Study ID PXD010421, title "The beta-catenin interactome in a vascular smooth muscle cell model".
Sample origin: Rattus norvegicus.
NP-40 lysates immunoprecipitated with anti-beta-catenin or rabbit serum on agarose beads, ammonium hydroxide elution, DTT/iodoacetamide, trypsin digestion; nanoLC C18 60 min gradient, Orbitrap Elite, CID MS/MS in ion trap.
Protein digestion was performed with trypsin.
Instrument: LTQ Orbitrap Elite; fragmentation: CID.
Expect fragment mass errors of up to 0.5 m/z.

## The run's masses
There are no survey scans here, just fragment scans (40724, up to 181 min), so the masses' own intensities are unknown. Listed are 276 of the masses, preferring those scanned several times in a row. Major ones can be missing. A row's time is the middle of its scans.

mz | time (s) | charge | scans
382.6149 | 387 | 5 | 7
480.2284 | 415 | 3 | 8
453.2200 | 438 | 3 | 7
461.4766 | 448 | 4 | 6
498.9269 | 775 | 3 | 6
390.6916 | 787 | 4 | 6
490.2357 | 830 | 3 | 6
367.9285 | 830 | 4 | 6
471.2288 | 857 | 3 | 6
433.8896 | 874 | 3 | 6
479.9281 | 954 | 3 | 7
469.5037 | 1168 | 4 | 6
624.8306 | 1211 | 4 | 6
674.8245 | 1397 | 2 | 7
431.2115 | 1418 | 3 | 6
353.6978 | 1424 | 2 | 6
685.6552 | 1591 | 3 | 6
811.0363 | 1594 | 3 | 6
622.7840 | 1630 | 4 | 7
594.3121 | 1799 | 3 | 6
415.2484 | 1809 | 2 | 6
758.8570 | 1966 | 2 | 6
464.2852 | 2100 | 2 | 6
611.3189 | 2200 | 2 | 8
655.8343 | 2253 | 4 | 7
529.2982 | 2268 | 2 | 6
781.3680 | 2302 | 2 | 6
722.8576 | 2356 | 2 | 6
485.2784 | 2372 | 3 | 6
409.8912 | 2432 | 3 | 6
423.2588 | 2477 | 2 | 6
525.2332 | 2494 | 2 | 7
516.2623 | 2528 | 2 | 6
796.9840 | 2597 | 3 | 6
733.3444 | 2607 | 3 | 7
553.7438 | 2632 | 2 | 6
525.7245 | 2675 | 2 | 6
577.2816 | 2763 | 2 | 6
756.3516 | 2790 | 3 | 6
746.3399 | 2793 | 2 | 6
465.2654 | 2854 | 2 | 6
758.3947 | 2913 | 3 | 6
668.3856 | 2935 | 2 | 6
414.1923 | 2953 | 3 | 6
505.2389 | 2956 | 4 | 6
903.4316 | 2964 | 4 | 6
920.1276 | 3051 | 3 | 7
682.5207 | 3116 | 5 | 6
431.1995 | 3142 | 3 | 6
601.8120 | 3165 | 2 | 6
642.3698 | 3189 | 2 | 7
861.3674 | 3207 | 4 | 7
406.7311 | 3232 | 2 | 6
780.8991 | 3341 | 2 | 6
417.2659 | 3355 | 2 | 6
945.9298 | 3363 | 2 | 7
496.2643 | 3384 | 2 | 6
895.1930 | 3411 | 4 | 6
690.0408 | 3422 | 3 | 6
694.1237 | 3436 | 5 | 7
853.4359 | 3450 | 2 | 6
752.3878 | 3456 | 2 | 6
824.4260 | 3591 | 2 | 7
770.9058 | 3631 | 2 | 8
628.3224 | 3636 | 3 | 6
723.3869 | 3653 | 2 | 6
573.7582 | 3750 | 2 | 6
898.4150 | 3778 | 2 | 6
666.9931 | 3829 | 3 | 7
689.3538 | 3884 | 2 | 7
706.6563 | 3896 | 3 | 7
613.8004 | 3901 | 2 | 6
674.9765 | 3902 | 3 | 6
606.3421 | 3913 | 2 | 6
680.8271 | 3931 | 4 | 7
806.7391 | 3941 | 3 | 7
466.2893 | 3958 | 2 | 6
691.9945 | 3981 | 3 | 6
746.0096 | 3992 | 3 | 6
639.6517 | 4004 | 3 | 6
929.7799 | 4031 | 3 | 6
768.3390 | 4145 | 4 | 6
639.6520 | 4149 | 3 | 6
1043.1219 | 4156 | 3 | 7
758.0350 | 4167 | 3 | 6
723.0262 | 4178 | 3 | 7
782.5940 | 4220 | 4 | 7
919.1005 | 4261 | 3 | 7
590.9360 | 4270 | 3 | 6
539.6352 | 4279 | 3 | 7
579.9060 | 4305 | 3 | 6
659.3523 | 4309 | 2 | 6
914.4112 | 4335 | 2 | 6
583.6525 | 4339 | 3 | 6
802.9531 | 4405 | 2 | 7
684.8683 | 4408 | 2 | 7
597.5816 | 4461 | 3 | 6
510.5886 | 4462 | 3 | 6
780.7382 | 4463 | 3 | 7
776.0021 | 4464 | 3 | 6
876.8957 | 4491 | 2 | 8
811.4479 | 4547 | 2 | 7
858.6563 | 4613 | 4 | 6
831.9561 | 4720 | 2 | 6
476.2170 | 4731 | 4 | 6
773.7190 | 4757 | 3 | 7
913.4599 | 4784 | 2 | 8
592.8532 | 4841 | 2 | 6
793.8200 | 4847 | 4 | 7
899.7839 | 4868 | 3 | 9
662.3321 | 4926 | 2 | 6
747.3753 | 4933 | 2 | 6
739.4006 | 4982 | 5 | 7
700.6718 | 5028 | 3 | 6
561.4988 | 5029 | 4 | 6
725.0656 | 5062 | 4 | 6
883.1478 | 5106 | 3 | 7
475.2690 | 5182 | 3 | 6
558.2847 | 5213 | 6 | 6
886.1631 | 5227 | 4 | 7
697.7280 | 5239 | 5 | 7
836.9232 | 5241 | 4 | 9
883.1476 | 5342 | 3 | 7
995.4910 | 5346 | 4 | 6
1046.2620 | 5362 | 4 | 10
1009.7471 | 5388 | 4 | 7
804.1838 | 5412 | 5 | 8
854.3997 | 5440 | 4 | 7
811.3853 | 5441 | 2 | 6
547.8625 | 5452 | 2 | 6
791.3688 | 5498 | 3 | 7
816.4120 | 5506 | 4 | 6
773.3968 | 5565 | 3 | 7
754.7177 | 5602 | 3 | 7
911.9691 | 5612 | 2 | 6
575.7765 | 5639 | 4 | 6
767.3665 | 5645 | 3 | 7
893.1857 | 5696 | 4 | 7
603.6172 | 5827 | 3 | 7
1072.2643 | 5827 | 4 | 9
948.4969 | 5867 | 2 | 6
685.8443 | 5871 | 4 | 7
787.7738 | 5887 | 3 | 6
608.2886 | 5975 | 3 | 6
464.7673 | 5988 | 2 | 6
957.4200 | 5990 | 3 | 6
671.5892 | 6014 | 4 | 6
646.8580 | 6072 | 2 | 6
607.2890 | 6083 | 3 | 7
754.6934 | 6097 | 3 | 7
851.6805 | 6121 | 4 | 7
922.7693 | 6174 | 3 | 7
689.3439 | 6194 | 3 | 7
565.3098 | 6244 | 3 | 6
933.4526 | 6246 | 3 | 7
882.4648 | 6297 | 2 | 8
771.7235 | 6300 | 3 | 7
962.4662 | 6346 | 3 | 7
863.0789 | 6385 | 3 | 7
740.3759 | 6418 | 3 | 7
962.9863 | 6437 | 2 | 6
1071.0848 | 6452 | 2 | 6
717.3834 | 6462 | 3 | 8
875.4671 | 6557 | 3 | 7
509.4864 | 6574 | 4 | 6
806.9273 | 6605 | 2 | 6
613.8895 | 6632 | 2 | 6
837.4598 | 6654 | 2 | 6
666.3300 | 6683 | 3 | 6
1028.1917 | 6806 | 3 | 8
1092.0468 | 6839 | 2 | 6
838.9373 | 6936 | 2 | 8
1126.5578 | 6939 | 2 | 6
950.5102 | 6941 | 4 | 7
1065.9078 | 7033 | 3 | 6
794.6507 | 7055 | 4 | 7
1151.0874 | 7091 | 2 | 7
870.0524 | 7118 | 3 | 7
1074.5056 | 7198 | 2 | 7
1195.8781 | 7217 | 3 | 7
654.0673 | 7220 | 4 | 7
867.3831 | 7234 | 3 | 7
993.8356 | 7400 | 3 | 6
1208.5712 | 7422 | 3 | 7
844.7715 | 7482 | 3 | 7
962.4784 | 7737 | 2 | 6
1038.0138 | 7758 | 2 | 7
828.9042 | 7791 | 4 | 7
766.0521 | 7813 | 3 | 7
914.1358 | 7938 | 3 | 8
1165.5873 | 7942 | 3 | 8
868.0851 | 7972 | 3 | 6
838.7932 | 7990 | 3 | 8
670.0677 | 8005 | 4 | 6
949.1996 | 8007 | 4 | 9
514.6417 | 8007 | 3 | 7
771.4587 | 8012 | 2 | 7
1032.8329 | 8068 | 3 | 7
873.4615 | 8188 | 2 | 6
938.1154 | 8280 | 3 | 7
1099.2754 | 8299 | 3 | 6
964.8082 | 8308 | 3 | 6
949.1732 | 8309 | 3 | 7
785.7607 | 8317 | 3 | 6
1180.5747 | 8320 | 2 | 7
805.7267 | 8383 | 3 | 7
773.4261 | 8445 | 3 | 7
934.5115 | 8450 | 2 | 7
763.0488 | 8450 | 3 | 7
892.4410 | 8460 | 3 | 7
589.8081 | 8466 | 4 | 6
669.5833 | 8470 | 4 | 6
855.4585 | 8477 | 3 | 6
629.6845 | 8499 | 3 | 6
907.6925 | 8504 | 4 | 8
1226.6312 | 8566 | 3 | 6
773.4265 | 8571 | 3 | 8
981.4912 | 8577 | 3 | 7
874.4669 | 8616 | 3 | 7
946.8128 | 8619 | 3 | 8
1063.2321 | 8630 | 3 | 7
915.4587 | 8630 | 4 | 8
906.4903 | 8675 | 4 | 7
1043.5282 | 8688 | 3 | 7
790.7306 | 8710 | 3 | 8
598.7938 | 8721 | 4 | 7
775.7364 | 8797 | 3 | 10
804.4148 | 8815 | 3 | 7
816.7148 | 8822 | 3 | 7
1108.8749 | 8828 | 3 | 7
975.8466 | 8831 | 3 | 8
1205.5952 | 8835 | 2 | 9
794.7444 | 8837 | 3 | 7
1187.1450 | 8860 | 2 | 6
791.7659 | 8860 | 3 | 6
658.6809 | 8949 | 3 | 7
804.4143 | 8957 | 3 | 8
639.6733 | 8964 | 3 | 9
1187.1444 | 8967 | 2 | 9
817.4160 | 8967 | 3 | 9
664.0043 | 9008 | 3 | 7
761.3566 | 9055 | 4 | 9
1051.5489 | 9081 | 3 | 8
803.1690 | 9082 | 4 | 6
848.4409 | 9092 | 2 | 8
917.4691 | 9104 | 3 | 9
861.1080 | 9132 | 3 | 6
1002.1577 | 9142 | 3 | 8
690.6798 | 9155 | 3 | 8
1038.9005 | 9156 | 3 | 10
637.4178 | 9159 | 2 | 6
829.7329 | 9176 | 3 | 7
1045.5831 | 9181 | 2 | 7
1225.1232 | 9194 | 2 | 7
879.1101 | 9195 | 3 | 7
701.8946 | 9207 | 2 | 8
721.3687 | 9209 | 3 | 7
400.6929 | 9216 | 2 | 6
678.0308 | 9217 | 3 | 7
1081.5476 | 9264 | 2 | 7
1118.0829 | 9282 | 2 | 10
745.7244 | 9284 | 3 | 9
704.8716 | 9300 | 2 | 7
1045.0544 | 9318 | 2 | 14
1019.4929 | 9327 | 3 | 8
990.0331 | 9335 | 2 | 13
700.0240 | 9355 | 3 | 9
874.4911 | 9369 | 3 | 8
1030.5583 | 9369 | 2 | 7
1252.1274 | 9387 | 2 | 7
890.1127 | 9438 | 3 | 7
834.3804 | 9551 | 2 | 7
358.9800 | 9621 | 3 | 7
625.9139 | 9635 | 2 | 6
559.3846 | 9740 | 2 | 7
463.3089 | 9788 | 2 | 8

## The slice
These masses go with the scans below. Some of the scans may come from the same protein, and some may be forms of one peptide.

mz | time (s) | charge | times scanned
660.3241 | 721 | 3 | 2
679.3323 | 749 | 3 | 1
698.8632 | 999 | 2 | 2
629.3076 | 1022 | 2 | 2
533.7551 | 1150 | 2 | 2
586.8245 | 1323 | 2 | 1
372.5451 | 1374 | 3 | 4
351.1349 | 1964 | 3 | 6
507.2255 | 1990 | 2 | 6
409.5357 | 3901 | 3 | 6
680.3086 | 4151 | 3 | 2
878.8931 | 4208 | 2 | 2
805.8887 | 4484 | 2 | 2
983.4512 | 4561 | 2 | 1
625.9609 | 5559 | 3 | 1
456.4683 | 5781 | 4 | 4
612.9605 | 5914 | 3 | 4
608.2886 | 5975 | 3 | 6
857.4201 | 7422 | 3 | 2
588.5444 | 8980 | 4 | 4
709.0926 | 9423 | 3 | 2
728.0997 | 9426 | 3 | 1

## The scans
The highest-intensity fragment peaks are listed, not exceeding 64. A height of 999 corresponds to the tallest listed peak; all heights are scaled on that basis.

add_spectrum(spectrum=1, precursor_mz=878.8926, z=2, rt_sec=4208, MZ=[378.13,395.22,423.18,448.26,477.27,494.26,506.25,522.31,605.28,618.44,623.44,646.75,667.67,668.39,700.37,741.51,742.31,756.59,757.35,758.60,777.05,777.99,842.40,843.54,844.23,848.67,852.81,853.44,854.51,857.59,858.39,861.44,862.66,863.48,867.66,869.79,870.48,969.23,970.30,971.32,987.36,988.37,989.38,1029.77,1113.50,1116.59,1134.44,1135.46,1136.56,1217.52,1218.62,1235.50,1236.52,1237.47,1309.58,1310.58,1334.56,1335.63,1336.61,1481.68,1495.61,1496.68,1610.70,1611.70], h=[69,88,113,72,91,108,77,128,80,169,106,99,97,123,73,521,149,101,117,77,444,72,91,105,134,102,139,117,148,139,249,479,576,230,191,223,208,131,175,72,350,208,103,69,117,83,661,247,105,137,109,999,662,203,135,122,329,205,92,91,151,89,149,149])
Interpretation: GFAFVTFDDH[+57.0215]DSVDK [0.40] / GFAFVTFDDHD[+57.0215]SVDK [0.15] / GFAFVTFDD[+57.0215]HDSVDK [0.15]
Localization is not certain.
Source protein: Heterogeneous nuclear ribonucleoprotein A1 (Hnrnpa1, P04256), if the peptide is right
Ions assigned (top candidate): 448.26 y4; 757.35 y6; 987.36 y8; 1134.44 y9; 1235.50 y10; 618.44 y10++; 1334.56 y11; 667.67 y11++; 1481.68 y12; 741.51 y12++; 777.05 y13++; 423.18 b4; 522.31 b5; 623.44 b6; 1309.58 b11; 1495.61 b13; 1610.70 b14; 970.30 y8-NH3; 1217.52 y10-H2O; 605.28 b6-H2O; 395.22 a4; 494.26 a5 or y8++; 869.79 precursor-H2O++; 971.32 y8-NH3 13C; 988.37 y8 13C; 1135.46 y9 13C; 1218.62 y10-H2O 13C; 1236.52 y10 13C; 1310.58 b11 13C; 1335.63 y11 13C; 1496.68 b13 13C; 1611.70 b14 13C

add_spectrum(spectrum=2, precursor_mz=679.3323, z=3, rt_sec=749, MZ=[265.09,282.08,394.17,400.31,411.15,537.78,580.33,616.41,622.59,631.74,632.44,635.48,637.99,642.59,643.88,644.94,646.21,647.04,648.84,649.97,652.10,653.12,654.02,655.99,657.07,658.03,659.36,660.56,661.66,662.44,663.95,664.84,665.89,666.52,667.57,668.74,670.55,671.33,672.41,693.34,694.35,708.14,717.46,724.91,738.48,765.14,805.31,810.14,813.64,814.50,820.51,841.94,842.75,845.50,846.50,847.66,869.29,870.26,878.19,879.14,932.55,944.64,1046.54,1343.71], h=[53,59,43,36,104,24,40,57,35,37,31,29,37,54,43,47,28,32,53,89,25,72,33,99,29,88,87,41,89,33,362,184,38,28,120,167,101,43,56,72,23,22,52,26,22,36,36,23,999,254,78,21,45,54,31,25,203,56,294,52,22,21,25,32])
Interpretation: [+57.0215]-SHEPNAPGSASVQTSEKPR [0.50] / SH[+57.0215]EPNAPGSASVQTSEKPR [0.25]
Localization is not certain.
Source protein: Mitotic deacetylase associated SANT domain protein (Mideas, D4ACA6), if the peptide is right
Ions assigned (top candidate): 400.31 y3; 616.41 y5; 717.46 y6; 845.50 y7; 944.64 y8; 1343.71 y13; 672.41 y13++; 708.14 y14++; 765.14 y15++; 813.64 y16++; 878.19 y17++; 282.08 b2; 411.15 b3; 693.34 b6; 869.29 y17-H2O++ or y17-NH3++; 694.35 b6 13C; 846.50 y7 13C

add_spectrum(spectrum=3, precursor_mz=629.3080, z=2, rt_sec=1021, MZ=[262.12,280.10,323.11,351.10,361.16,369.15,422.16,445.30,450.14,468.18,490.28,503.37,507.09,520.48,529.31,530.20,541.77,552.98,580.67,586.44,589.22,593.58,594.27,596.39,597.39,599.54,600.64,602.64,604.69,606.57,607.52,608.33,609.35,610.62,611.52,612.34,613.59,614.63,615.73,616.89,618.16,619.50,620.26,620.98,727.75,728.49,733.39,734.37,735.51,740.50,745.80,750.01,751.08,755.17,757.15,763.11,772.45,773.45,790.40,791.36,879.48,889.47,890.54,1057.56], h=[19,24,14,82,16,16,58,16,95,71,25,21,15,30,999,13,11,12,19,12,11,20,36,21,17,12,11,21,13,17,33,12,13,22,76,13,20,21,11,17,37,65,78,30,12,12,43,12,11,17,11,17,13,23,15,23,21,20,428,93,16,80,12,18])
Interpretation: EAPAVGNEEVSR [0.99]
Source protein: Mitotic deacetylase associated SANT domain protein (Mideas, D4ACA6)
Ions assigned: 490.28 y4; 619.50 y5; 733.39 y6; 790.40 y7; 889.47 y8; 529.31 y10++; 468.18 b5; 772.45 y7-H2O; 280.10 b3-H2O; 351.10 b4-H2O; 450.14 b5-H2O; 620.26 precursor-H2O++; 734.37 y6 13C; 791.36 y7 13C; 890.54 y8 13C

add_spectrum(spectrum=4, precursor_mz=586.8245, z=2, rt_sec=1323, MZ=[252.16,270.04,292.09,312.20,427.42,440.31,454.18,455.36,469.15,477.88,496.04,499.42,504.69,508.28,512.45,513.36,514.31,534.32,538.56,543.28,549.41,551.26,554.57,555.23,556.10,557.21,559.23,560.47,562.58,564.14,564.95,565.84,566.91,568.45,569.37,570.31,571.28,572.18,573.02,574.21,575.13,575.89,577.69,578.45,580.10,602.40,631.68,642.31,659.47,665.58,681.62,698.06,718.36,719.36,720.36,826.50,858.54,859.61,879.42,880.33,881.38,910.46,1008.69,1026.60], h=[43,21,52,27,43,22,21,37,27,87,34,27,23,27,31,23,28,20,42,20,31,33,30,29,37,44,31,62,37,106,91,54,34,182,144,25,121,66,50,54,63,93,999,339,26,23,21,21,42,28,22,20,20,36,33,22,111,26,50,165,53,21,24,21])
Interpretation: FATH[+57.0215]GAALTVK [0.85]
Source protein: Paraspeckle component 1 (Pspc1, Q4KLH4)
Ions assigned: 602.40 y6; 659.47 y7; 477.88 y9++; 571.28 b5; 826.50 b8; 1026.60 b10; 292.09 a3; 577.69 precursor-H2O++

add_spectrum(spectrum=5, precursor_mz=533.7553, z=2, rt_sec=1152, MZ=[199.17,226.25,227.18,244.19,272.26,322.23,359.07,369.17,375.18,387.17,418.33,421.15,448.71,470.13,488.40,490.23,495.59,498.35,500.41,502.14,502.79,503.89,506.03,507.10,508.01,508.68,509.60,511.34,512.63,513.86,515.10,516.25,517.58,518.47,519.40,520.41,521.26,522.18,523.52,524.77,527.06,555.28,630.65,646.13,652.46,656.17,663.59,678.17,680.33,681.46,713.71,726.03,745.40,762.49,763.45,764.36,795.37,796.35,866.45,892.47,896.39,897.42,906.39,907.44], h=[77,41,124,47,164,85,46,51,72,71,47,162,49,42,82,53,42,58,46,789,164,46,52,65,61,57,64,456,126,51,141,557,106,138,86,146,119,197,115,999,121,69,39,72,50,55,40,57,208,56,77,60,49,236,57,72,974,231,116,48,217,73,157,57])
Interpretation: [+57.0215]-LTDC[+57.0215]VVM[+15.9949]R [0.85]
Source protein: Heterogeneous nuclear ribonucleoprotein A1 (Hnrnpa1, P04256) (or a close relative)
Ions assigned: 322.23 y2; 421.15 y3; 520.41 y4; 680.33 y5; 795.37 y6; 896.39 y7; 272.26 b2; 387.17 b3; 745.40 b6; 892.47 b7; 369.17 b3-H2O; 244.19 a2; 359.07 a3; 524.77 precursor-H2O++; 681.46 y5 13C; 796.35 y6 13C; 897.42 y7 13C

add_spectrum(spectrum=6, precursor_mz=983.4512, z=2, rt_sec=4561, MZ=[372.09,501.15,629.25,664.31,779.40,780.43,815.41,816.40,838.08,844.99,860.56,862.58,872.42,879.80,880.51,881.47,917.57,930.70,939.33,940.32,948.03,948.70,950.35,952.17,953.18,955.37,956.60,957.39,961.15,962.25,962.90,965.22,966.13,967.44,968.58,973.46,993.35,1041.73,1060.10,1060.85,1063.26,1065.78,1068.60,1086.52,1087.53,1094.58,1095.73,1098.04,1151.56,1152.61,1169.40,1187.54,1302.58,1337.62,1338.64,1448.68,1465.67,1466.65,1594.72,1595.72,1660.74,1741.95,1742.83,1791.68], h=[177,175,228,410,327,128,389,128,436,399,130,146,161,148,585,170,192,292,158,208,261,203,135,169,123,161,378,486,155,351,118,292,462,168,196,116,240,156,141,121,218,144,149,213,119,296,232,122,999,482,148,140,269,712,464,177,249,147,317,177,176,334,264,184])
Interpretation: SHFEQWGTLTDC[+57.0215]VVMR [0.99]
Source protein: Heterogeneous nuclear ribonucleoprotein A1 (Hnrnpa1, P04256)
Ions assigned: 664.31 y5; 779.40 y6; 880.51 y7; 993.35 y8; 1094.58 y9; 1151.56 y10; 1337.62 y11; 1465.67 y12; 1594.72 y13; 1741.95 y14; 372.09 b3; 501.15 b4; 629.25 b5; 815.41 b6; 872.42 b7; 973.46 b8; 1086.52 b9; 1187.54 b10; 1302.58 b11; 1660.74 b14; 1791.68 b15; 1448.68 y12-NH3; 955.37 b8-H2O; 780.43 y6 13C; 816.40 b6 13C; 881.47 y7 13C; 1087.53 b9 13C; 1095.73 y9 13C; 1152.61 y10 13C; 1338.64 y11 13C; 1466.65 y12 13C; 1595.72 y13 13C; 1742.83 y14 13C

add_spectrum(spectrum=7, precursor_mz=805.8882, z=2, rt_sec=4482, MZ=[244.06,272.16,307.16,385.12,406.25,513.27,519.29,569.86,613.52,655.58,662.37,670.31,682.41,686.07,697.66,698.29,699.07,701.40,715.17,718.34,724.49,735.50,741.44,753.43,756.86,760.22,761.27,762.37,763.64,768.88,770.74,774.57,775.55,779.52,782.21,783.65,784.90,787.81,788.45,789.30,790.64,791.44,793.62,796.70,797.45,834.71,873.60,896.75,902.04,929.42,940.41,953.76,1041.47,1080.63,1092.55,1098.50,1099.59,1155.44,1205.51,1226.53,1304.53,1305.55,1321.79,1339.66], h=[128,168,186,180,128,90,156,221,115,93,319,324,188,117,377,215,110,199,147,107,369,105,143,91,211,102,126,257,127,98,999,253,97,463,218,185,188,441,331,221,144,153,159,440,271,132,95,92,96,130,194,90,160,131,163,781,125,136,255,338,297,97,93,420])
Interpretation: [+57.0215]-DVLQGTEEYLVC[+57.0215]K [0.65] / D[+57.0215]VLQGTEEYLVC[+57.0215]K [0.10]
Localization is not certain.
Ions assigned (top candidate): 307.16 y2; 406.25 y3; 519.29 y4; 682.41 y5; 940.41 y7; 1041.47 y8; 1098.50 y9; 1226.53 y10; 1339.66 y11; 670.31 y11++; 272.16 b2; 385.12 b3; 513.27 b4; 929.42 b8; 1092.55 b9; 1205.51 b10; 1304.53 b11; 244.06 a2; 796.70 precursor-H2O++; 1099.59 y9 13C; 1305.55 b11 13C

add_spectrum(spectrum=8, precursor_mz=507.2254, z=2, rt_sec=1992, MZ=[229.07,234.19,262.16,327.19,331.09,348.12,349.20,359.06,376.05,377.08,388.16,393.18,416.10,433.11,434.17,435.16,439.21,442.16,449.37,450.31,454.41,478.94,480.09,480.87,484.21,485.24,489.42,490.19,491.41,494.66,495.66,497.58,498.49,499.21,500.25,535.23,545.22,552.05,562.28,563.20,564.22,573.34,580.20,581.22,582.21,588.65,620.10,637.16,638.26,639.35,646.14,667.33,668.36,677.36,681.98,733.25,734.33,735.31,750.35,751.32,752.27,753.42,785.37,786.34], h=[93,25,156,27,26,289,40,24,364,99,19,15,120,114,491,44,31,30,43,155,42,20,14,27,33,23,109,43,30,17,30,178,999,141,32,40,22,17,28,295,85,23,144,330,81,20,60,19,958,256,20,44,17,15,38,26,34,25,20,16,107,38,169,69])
Interpretation: GGNFGFGDSR [0.99]
Source protein: Heterogeneous nuclear ribonucleoproteins A2/B1 (Hnrnpa2b1, A7VJC2)
Ions assigned: 262.16 y2; 434.17 y4; 581.22 y5; 638.26 y6; 785.37 y7; 450.31 y8++; 229.07 b3; 376.05 b4; 433.11 b5; 580.20 b6; 752.27 b8; 416.10 b5-NH3; 562.28 b6-H2O; 734.33 b8-H2O; 348.12 a4; 563.20 b6-NH3 or y5-H2O; 498.49 precursor-H2O++; 499.21 precursor-NH3++; 435.16 y4 13C; 582.21 y5 13C; 639.35 y6 13C; 753.42 b8 13C; 786.34 y7 13C

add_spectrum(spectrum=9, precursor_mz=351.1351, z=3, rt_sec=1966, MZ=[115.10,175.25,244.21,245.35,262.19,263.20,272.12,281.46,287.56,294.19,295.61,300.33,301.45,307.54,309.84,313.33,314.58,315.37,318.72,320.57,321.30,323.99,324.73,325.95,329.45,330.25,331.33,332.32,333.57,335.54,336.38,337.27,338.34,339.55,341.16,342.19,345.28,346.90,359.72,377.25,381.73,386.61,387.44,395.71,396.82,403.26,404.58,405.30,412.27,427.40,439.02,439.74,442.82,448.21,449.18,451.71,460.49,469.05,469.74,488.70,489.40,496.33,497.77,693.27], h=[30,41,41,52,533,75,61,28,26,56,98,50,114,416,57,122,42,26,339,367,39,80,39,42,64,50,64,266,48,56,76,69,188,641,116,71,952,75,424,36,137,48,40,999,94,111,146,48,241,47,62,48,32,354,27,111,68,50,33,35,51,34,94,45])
Interpretation: GGNFGFGDSR plus a calcium ion in place of two protons (+37.947 Da), site not determined [0.90]
Source protein: Heterogeneous nuclear ribonucleoproteins A2/B1 (Hnrnpa2b1, A7VJC2)
Ions assigned: 175.25 y1; 262.19 y2; 412.27 y7++; 497.77 y9++; 115.10 b2; 395.71 b8++; 403.26 y7-H2O++; 301.45 y5-H2O++ or y5-NH3++; 345.28 precursor-H2O+++

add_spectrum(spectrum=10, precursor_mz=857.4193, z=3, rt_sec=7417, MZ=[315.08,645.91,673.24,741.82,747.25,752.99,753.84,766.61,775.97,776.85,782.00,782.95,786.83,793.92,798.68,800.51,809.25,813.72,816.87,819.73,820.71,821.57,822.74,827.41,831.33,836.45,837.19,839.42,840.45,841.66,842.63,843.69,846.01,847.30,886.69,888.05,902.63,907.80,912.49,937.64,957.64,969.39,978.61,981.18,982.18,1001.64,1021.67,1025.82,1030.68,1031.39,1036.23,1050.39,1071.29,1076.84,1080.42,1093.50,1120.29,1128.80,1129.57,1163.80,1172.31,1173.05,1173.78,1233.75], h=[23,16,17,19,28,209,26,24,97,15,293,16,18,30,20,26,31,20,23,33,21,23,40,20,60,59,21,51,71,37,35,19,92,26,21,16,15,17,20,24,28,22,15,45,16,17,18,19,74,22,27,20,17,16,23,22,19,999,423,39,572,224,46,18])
Interpretation: NLSPVVSNELLEQAFSQFGPVEK and a calcium ion in place of two protons (+37.947 Da), position not fixed by the fragments [0.40]
Source protein: Paraspeckle component 1 (Pspc1, Q4KLH4), if the peptide is right
Ions assigned: 937.64 y16++; 981.18 y17++; 1030.68 y18++; 1128.80 y20++; 1172.31 y21++; 315.08 b3; 840.45 b15++

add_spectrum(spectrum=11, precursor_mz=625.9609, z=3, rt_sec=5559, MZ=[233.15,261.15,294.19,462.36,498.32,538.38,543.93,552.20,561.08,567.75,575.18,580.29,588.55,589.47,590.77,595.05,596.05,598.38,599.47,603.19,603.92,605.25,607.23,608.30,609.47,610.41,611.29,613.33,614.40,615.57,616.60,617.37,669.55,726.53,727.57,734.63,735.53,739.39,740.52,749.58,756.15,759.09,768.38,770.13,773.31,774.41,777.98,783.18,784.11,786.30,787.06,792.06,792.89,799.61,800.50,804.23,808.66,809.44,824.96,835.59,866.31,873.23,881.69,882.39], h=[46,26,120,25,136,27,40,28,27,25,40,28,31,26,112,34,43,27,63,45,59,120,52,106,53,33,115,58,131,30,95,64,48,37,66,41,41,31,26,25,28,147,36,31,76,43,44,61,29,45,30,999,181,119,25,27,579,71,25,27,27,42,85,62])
Interpretation: LFVGNLPTDITEEDFK and a calcium ion in place of two protons (+37.947 Da), position not fixed by the fragments [0.90]
Source protein: Paraspeckle component 1 (Pspc1, Q4KLH4)
Ions assigned: 294.19 y2; 538.38 y4; 768.38 y6; 616.60 y10++; 759.09 y13++; 808.66 y14++; 261.15 b2; 498.32 b9++; 605.25 b11++; 792.06 b14++; 799.61 y14-H2O++; 233.15 a2; 881.69 y15++ or y7

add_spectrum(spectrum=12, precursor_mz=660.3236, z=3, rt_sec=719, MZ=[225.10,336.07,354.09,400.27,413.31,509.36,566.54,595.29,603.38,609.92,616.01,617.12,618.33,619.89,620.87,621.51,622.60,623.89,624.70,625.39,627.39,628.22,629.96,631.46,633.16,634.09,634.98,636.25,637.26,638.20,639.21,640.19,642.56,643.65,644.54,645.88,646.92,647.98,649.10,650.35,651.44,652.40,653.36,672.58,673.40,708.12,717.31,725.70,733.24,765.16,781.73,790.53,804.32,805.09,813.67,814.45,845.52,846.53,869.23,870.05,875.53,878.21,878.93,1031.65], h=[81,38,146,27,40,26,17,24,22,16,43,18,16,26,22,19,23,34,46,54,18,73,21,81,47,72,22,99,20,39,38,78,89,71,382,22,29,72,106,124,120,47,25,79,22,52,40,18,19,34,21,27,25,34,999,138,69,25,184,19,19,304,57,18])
Interpretation: SHEPNAPGSASVQTSEKPR [0.99]
Source protein: Mitotic deacetylase associated SANT domain protein (Mideas, D4ACA6)
Ions assigned: 400.27 y3; 595.29 y11++; 623.89 y12++; 672.58 y13++; 708.12 y14++; 765.16 y15++; 813.67 y16++; 878.21 y17++; 631.46 y18+++; 225.10 b2; 354.09 b3; 636.25 b6; 336.07 b3-H2O; 869.23 y17-H2O++ or y17-NH3++; 637.26 b6 13C

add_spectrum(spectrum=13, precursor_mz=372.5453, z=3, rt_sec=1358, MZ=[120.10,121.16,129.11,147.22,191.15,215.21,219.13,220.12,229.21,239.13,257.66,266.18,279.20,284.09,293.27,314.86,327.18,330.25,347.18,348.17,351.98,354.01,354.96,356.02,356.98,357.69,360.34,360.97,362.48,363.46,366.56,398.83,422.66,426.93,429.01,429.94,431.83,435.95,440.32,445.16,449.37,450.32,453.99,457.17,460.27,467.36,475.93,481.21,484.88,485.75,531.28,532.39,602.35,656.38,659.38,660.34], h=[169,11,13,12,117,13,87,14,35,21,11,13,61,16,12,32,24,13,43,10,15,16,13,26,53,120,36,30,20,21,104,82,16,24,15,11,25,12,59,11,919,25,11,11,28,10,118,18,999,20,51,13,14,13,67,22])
Interpretation: FATHGAALTVK [0.99]
Source protein: Paraspeckle component 1 (Pspc1, Q4KLH4)
Ions assigned: 347.18 y3; 460.27 y4; 531.28 y5; 659.38 y7; 398.83 y8++; 449.37 y9++; 484.88 y10++; 219.13 b2; 475.93 y10-H2O++; 191.15 a2; 366.56 precursor-H2O+++; 120.10 Imm-F; 532.39 y5 13C; 660.34 y7 13C

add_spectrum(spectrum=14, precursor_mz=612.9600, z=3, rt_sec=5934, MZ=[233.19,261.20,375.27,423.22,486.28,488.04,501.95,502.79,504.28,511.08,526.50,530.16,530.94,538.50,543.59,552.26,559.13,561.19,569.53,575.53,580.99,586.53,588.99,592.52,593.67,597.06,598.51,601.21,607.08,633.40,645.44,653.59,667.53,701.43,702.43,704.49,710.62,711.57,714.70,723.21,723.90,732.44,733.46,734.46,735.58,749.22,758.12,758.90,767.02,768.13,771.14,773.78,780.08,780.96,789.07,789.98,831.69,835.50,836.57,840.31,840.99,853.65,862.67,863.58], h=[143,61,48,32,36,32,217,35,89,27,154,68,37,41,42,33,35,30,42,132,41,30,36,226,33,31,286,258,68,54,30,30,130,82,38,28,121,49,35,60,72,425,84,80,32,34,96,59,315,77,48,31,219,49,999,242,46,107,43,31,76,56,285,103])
Interpretation: LFIGGLSFETTEESLR, carrying a calcium ion in place of two protons (+37.947 Da) at an undetermined site [0.90]
Source protein: Heterogeneous nuclear ribonucleoproteins A2/B1 (Hnrnpa2b1, A7VJC2)
Ions assigned: 375.27 y3; 504.28 y4; 633.40 y5; 575.53 y9++; 732.44 y13++; 789.07 y14++; 862.67 y15++; 261.20 b2; 601.21 b6; 667.53 b12++; 486.28 y4-H2O; 780.08 y14-H2O++; 233.19 a2; 501.95 y8++ or b9++; 835.50 y7 or b8

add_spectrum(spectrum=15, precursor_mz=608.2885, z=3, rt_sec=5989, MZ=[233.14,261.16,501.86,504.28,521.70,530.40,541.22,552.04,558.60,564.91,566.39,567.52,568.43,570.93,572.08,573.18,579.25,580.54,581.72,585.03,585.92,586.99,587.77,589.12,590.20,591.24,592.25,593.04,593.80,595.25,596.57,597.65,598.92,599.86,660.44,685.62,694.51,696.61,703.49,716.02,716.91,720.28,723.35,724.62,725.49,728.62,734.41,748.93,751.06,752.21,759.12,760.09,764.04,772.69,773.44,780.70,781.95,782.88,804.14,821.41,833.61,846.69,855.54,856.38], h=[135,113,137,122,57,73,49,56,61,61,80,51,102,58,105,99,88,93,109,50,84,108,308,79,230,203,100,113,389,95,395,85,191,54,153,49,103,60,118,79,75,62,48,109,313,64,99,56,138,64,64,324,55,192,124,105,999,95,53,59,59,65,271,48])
Interpretation: unknown

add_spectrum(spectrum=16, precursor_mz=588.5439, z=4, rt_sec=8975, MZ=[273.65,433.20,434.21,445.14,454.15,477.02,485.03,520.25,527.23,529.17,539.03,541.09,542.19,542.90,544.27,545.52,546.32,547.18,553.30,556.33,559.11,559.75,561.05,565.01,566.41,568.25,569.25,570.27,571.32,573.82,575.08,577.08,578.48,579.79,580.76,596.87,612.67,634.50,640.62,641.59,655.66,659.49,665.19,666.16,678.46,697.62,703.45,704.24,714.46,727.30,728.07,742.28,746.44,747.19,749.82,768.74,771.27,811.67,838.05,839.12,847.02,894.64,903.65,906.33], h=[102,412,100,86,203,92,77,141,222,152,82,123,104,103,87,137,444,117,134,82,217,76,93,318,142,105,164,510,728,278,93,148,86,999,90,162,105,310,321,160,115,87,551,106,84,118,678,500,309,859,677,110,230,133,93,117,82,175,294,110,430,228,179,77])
Interpretation: no peptide assigned

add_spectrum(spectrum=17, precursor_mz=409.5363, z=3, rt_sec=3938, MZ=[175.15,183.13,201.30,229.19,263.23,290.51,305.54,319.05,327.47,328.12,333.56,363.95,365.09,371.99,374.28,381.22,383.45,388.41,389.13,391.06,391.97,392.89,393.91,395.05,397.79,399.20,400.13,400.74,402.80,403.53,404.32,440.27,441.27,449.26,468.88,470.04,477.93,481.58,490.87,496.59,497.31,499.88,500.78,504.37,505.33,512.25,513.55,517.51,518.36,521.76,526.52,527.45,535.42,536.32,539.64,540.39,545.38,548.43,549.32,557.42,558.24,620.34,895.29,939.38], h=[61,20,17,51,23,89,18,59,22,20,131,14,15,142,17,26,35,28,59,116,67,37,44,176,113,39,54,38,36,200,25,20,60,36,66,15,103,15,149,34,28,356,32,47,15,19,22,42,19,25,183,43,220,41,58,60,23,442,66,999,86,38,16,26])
Interpretation: IDTIEIITDR and a calcium ion in place of two protons (+37.947 Da), position not fixed by the fragments [0.90]
Source protein: Heterogeneous nuclear ribonucleoproteins A2/B1 (Hnrnpa2b1, A7VJC2)
Ions assigned: 175.15 y1; 391.06 y3; 504.37 y4; 449.26 y7++; 499.88 y8++; 557.42 y9++; 229.19 b2; 526.52 b9++; 490.87 y8-H2O++; 548.43 y9-H2O++; 403.53 precursor-H2O+++; 505.33 y4 13C

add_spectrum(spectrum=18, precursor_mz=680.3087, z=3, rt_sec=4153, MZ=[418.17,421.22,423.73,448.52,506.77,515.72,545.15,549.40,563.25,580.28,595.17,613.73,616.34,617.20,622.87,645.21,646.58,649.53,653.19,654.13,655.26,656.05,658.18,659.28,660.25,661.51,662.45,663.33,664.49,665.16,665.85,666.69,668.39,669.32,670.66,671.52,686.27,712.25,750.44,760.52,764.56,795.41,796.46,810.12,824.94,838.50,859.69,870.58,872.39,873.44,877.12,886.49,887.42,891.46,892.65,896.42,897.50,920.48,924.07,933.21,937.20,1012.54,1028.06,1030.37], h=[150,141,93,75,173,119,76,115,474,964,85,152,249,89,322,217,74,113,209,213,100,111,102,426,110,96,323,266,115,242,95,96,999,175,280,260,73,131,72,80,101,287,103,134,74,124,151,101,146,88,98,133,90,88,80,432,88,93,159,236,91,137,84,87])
Relative to scan 5, the neutral mass is about 972.41 Da heavier. The peaks in common include scan 5's y3, y6 and y7.
Interpretation: [+57.0215]-SHFEQWGTLTDC[+57.0215]VVM[+15.9949]R [0.55] / SH[+57.0215]FEQWGTLTDC[+57.0215]VVM[+15.9949]R [0.10]
Localization is not certain.
Source protein: Heterogeneous nuclear ribonucleoprotein A1 (Hnrnpa1, P04256), if the peptide is right
Ions assigned (top candidate): 421.22 y3; 795.41 y6; 896.42 y7; 686.27 b5; 872.39 b6; 1030.37 b8; 515.72 b8++; 622.87 b10++; 760.52 b12++; 810.12 b13++; 859.69 b14++; 933.21 b15++; 662.45 y5-H2O; 563.25 b9-H2O++; 668.39 b5-H2O or y11-H2O++; 796.46 y6 13C; 873.44 b6 13C; 897.50 y7 13C

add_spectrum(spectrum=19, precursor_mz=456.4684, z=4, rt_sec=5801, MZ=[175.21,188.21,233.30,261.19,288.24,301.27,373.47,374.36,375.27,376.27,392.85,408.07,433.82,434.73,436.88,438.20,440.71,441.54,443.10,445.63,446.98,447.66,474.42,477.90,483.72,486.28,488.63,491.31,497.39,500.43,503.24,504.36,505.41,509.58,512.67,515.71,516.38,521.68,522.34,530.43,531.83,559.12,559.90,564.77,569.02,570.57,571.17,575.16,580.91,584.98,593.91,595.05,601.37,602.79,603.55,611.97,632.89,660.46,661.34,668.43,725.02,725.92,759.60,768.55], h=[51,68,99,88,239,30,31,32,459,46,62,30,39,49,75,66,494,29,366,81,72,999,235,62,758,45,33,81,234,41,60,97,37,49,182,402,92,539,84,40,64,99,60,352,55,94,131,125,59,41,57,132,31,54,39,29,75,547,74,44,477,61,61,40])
Interpretation: LFIGGLSFETTDESLR, carrying a calcium ion in place of two protons (+37.947 Da) at an undetermined site [0.90]
Source protein: Heterogeneous nuclear ribonucleoprotein A1 (Hnrnpa1, P04256)
Ions assigned: 175.21 y1; 288.24 y2; 375.27 y3; 504.36 y4; 611.97 y10++; 668.43 y11++; 261.19 b2; 374.36 b3; 601.37 b6; 660.46 b12++; 725.02 b13++; 233.30 a2; 376.27 y3 13C; 505.41 y4 13C

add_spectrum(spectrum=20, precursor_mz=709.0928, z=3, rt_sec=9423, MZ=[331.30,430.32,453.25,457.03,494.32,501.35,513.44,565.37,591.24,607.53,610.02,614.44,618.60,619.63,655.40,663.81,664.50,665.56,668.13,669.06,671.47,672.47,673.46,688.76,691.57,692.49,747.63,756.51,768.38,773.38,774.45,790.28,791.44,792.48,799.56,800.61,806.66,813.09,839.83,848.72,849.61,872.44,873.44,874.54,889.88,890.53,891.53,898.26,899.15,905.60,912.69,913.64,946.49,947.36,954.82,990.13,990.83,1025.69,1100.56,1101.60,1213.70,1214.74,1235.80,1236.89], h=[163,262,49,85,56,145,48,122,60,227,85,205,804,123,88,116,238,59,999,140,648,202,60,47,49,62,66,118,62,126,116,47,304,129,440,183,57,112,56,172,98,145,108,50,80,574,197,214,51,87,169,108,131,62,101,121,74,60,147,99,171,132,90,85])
Interpretation: AYLDQTVVPILLQGLAVLAK [0.99]
Source protein: Protein dpy-30 homolog (Dpy30, A6H9Y8)
Ions assigned: 331.30 y3; 430.32 y4; 501.35 y5; 614.44 y6; 671.47 y7; 799.56 y8; 912.69 y9; 457.03 y9++; 1025.69 y10; 513.44 y10++; 1235.80 y12; 618.60 y12++; 668.13 y13++; 889.88 y17++; 591.24 b5; 692.49 b6; 791.44 b7; 890.53 b8; 494.32 b9++; 1100.56 b10; 1213.70 b11; 607.53 b11++; 663.81 b12++; 756.51 b14++; 813.09 b15++; 848.72 b16++; 898.26 b17++; 954.82 b18++; 990.13 b19++; 773.38 b7-H2O; 872.44 b8-H2O; 747.63 b14-H2O++; 672.47 y7 13C; 792.48 b7 13C; 800.61 y8 13C; 891.53 b8 13C; 913.64 y9 13C; 1101.60 b10 13C; 1214.74 b11 13C; 1236.89 y12 13C

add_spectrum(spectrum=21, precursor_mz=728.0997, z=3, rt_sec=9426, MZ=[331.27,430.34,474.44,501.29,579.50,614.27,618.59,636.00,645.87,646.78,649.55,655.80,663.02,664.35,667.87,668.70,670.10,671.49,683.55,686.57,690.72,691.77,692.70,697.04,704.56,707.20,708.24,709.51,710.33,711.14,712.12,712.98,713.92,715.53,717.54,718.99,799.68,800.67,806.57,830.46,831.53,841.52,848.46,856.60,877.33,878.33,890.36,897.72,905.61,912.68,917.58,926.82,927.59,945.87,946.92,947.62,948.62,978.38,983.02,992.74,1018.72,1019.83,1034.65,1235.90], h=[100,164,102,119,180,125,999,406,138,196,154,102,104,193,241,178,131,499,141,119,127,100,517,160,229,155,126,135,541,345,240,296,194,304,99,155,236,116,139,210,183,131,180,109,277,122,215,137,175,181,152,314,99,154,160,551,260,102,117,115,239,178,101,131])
Interpretation: [+57.0215]-AYLDQTVVPILLQGLAVLAK [0.35] / AYLD[+57.0215]QTVVPILLQGLAVLAK [0.35]
Localization is not certain.
Source protein: Protein dpy-30 homolog (Dpy30, A6H9Y8), if the peptide is right
Ions assigned (top candidate): 331.27 y3; 430.34 y4; 501.29 y5; 671.49 y7; 799.68 y8; 912.68 y9; 1235.90 y12; 618.59 y12++; 717.54 y14++; 848.46 b7; 947.62 b8; 579.50 b10++; 636.00 b11++; 692.70 b12++; 841.52 b15++; 877.33 b16++; 926.82 b17++; 830.46 b7-H2O; 683.55 b12-H2O++; 917.58 b17-H2O++; 1018.72 b19++ or y19-H2O++; 800.67 y8 13C; 948.62 b8 13C

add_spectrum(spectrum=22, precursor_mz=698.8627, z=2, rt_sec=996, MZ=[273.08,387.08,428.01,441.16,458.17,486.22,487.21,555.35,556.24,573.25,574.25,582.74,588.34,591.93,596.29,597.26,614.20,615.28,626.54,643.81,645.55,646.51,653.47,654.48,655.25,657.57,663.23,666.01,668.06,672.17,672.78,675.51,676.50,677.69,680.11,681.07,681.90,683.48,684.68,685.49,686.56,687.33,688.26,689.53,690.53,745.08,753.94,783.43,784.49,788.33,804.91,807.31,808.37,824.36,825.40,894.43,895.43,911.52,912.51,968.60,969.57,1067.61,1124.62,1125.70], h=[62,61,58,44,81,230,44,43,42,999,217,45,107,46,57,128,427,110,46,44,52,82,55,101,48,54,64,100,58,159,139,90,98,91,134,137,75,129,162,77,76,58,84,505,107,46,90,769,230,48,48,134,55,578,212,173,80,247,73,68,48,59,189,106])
Interpretation: [+57.0215]-SQGGVQPIPSQGGK [0.75]
Source protein: Family with sequence similarity 120 member A (Fam120a, D4AB03), if the peptide is right
Ions assigned: 573.25 y6; 783.43 y8; 911.52 y9; 1067.61 y11; 1124.62 y12; 273.08 b2; 387.08 b4; 486.22 b5; 614.20 b6; 824.36 b8; 555.35 y6-H2O; 894.43 y9-NH3; 596.29 b6-H2O; 597.26 b6-NH3; 807.31 b8-NH3; 458.17 a5 or y5-H2O; 689.53 precursor-H2O++; 487.21 b5 13C; 574.25 y6 13C; 615.28 b6 13C; 784.49 y8 13C; 808.37 b8-NH3 13C; 825.40 b8 13C; 895.43 y9-NH3 13C; 912.51 y9 13C; 1125.70 y12 13C

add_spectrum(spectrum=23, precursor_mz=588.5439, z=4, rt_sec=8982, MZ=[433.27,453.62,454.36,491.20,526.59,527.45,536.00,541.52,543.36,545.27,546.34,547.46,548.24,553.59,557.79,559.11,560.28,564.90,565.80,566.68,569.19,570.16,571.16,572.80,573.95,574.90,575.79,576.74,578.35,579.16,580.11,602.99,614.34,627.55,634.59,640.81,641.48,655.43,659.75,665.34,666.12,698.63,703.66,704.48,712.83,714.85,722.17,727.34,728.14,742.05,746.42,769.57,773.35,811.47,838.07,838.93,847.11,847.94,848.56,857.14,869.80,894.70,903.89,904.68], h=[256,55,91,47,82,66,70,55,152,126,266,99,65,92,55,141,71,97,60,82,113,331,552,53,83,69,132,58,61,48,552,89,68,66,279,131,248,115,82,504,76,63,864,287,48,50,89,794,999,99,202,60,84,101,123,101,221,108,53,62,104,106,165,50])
Interpretation: no peptide assigned

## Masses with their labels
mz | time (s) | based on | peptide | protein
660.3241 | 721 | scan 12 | SHEPNAPGSASVQTSEKPR | Mideas
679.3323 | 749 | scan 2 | [+57.0215]-SHEPNAPGSASVQTSEKPR (only a guess) | Mideas, if the peptide is right
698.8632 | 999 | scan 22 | [+57.0215]-SQGGVQPIPSQGGK (uncertain) | Fam120a, if the peptide is right
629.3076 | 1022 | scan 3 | EAPAVGNEEVSR | Mideas
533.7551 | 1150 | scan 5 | [+57.0215]-LTDC[+57.0215]VVM[+15.9949]R | Hnrnpa1 (or a close relative)
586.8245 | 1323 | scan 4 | FATH[+57.0215]GAALTVK | Pspc1
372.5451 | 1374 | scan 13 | FATHGAALTVK | Pspc1
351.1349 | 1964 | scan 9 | GGNFGFGDSR and a calcium ion in place of two protons (+37.947 Da), position not fixed by the fragments | Hnrnpa2b1
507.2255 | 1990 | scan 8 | GGNFGFGDSR | Hnrnpa2b1
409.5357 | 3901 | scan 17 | IDTIEIITDR with a calcium ion in place of two protons (+37.947 Da) (unlocalised) | Hnrnpa2b1
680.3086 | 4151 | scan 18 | [+57.0215]-SHFEQWGTLTDC[+57.0215]VVM[+15.9949]R (uncertain) | Hnrnpa1, if the peptide is right
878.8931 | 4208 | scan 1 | GFAFVTFDDH[+57.0215]DSVDK (only a guess) | Hnrnpa1, if the peptide is right
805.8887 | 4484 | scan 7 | [+57.0215]-DVLQGTEEYLVC[+57.0215]K (uncertain) | -
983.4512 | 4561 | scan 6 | SHFEQWGTLTDC[+57.0215]VVMR | Hnrnpa1
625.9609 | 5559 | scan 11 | LFVGNLPTDITEEDFK plus a calcium ion in place of two protons (+37.947 Da), site not determined | Pspc1
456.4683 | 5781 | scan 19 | LFIGGLSFETTDESLR with a calcium ion in place of two protons (+37.947 Da); the site is not settled | Hnrnpa1
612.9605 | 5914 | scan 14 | LFIGGLSFETTEESLR with a calcium ion in place of two protons (+37.947 Da); the site is not settled | Hnrnpa2b1
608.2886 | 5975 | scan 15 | unassigned | -
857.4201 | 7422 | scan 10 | NLSPVVSNELLEQAFSQFGPVEK and a calcium ion in place of two protons (+37.947 Da), position not fixed by the fragments (only a guess) | Pspc1, if the peptide is right
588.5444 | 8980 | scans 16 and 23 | unassigned | -
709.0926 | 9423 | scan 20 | AYLDQTVVPILLQGLAVLAK | Dpy30
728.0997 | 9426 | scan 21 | [+57.0215]-AYLDQTVVPILLQGLAVLAK (only a guess) | Dpy30, if the peptide is right

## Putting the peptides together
- Scans 3 and 12: 2 peptides of Mitotic deacetylase associated SANT domain protein (Mideas, D4ACA6). These scans cover residues 419-430 and 980-998 of its 1089 residues. Scan 2 may belong here too.
- Scans 4, 11 and 13: 2 peptides of Paraspeckle component 1 (Pspc1, Q4KLH4). These scans cover residues 83-98 and 150-160 of its 522 residues. Scan 10 may belong here too.
- Scans 5, 6 and 19: 3 peptides of Heterogeneous nuclear ribonucleoprotein A1 (Hnrnpa1, P04256). These scans cover residues 16-47 of its 320 residues. 1 of the peptides could also come from a close relative. Scans 1 and 18 may belong here too.
- Scans 8, 9, 14 and 17: 3 peptides of Heterogeneous nuclear ribonucleoproteins A2/B1 (Hnrnpa2b1, A7VJC2). These scans cover residues 23-38, 138-147 and 204-213 of its 353 residues.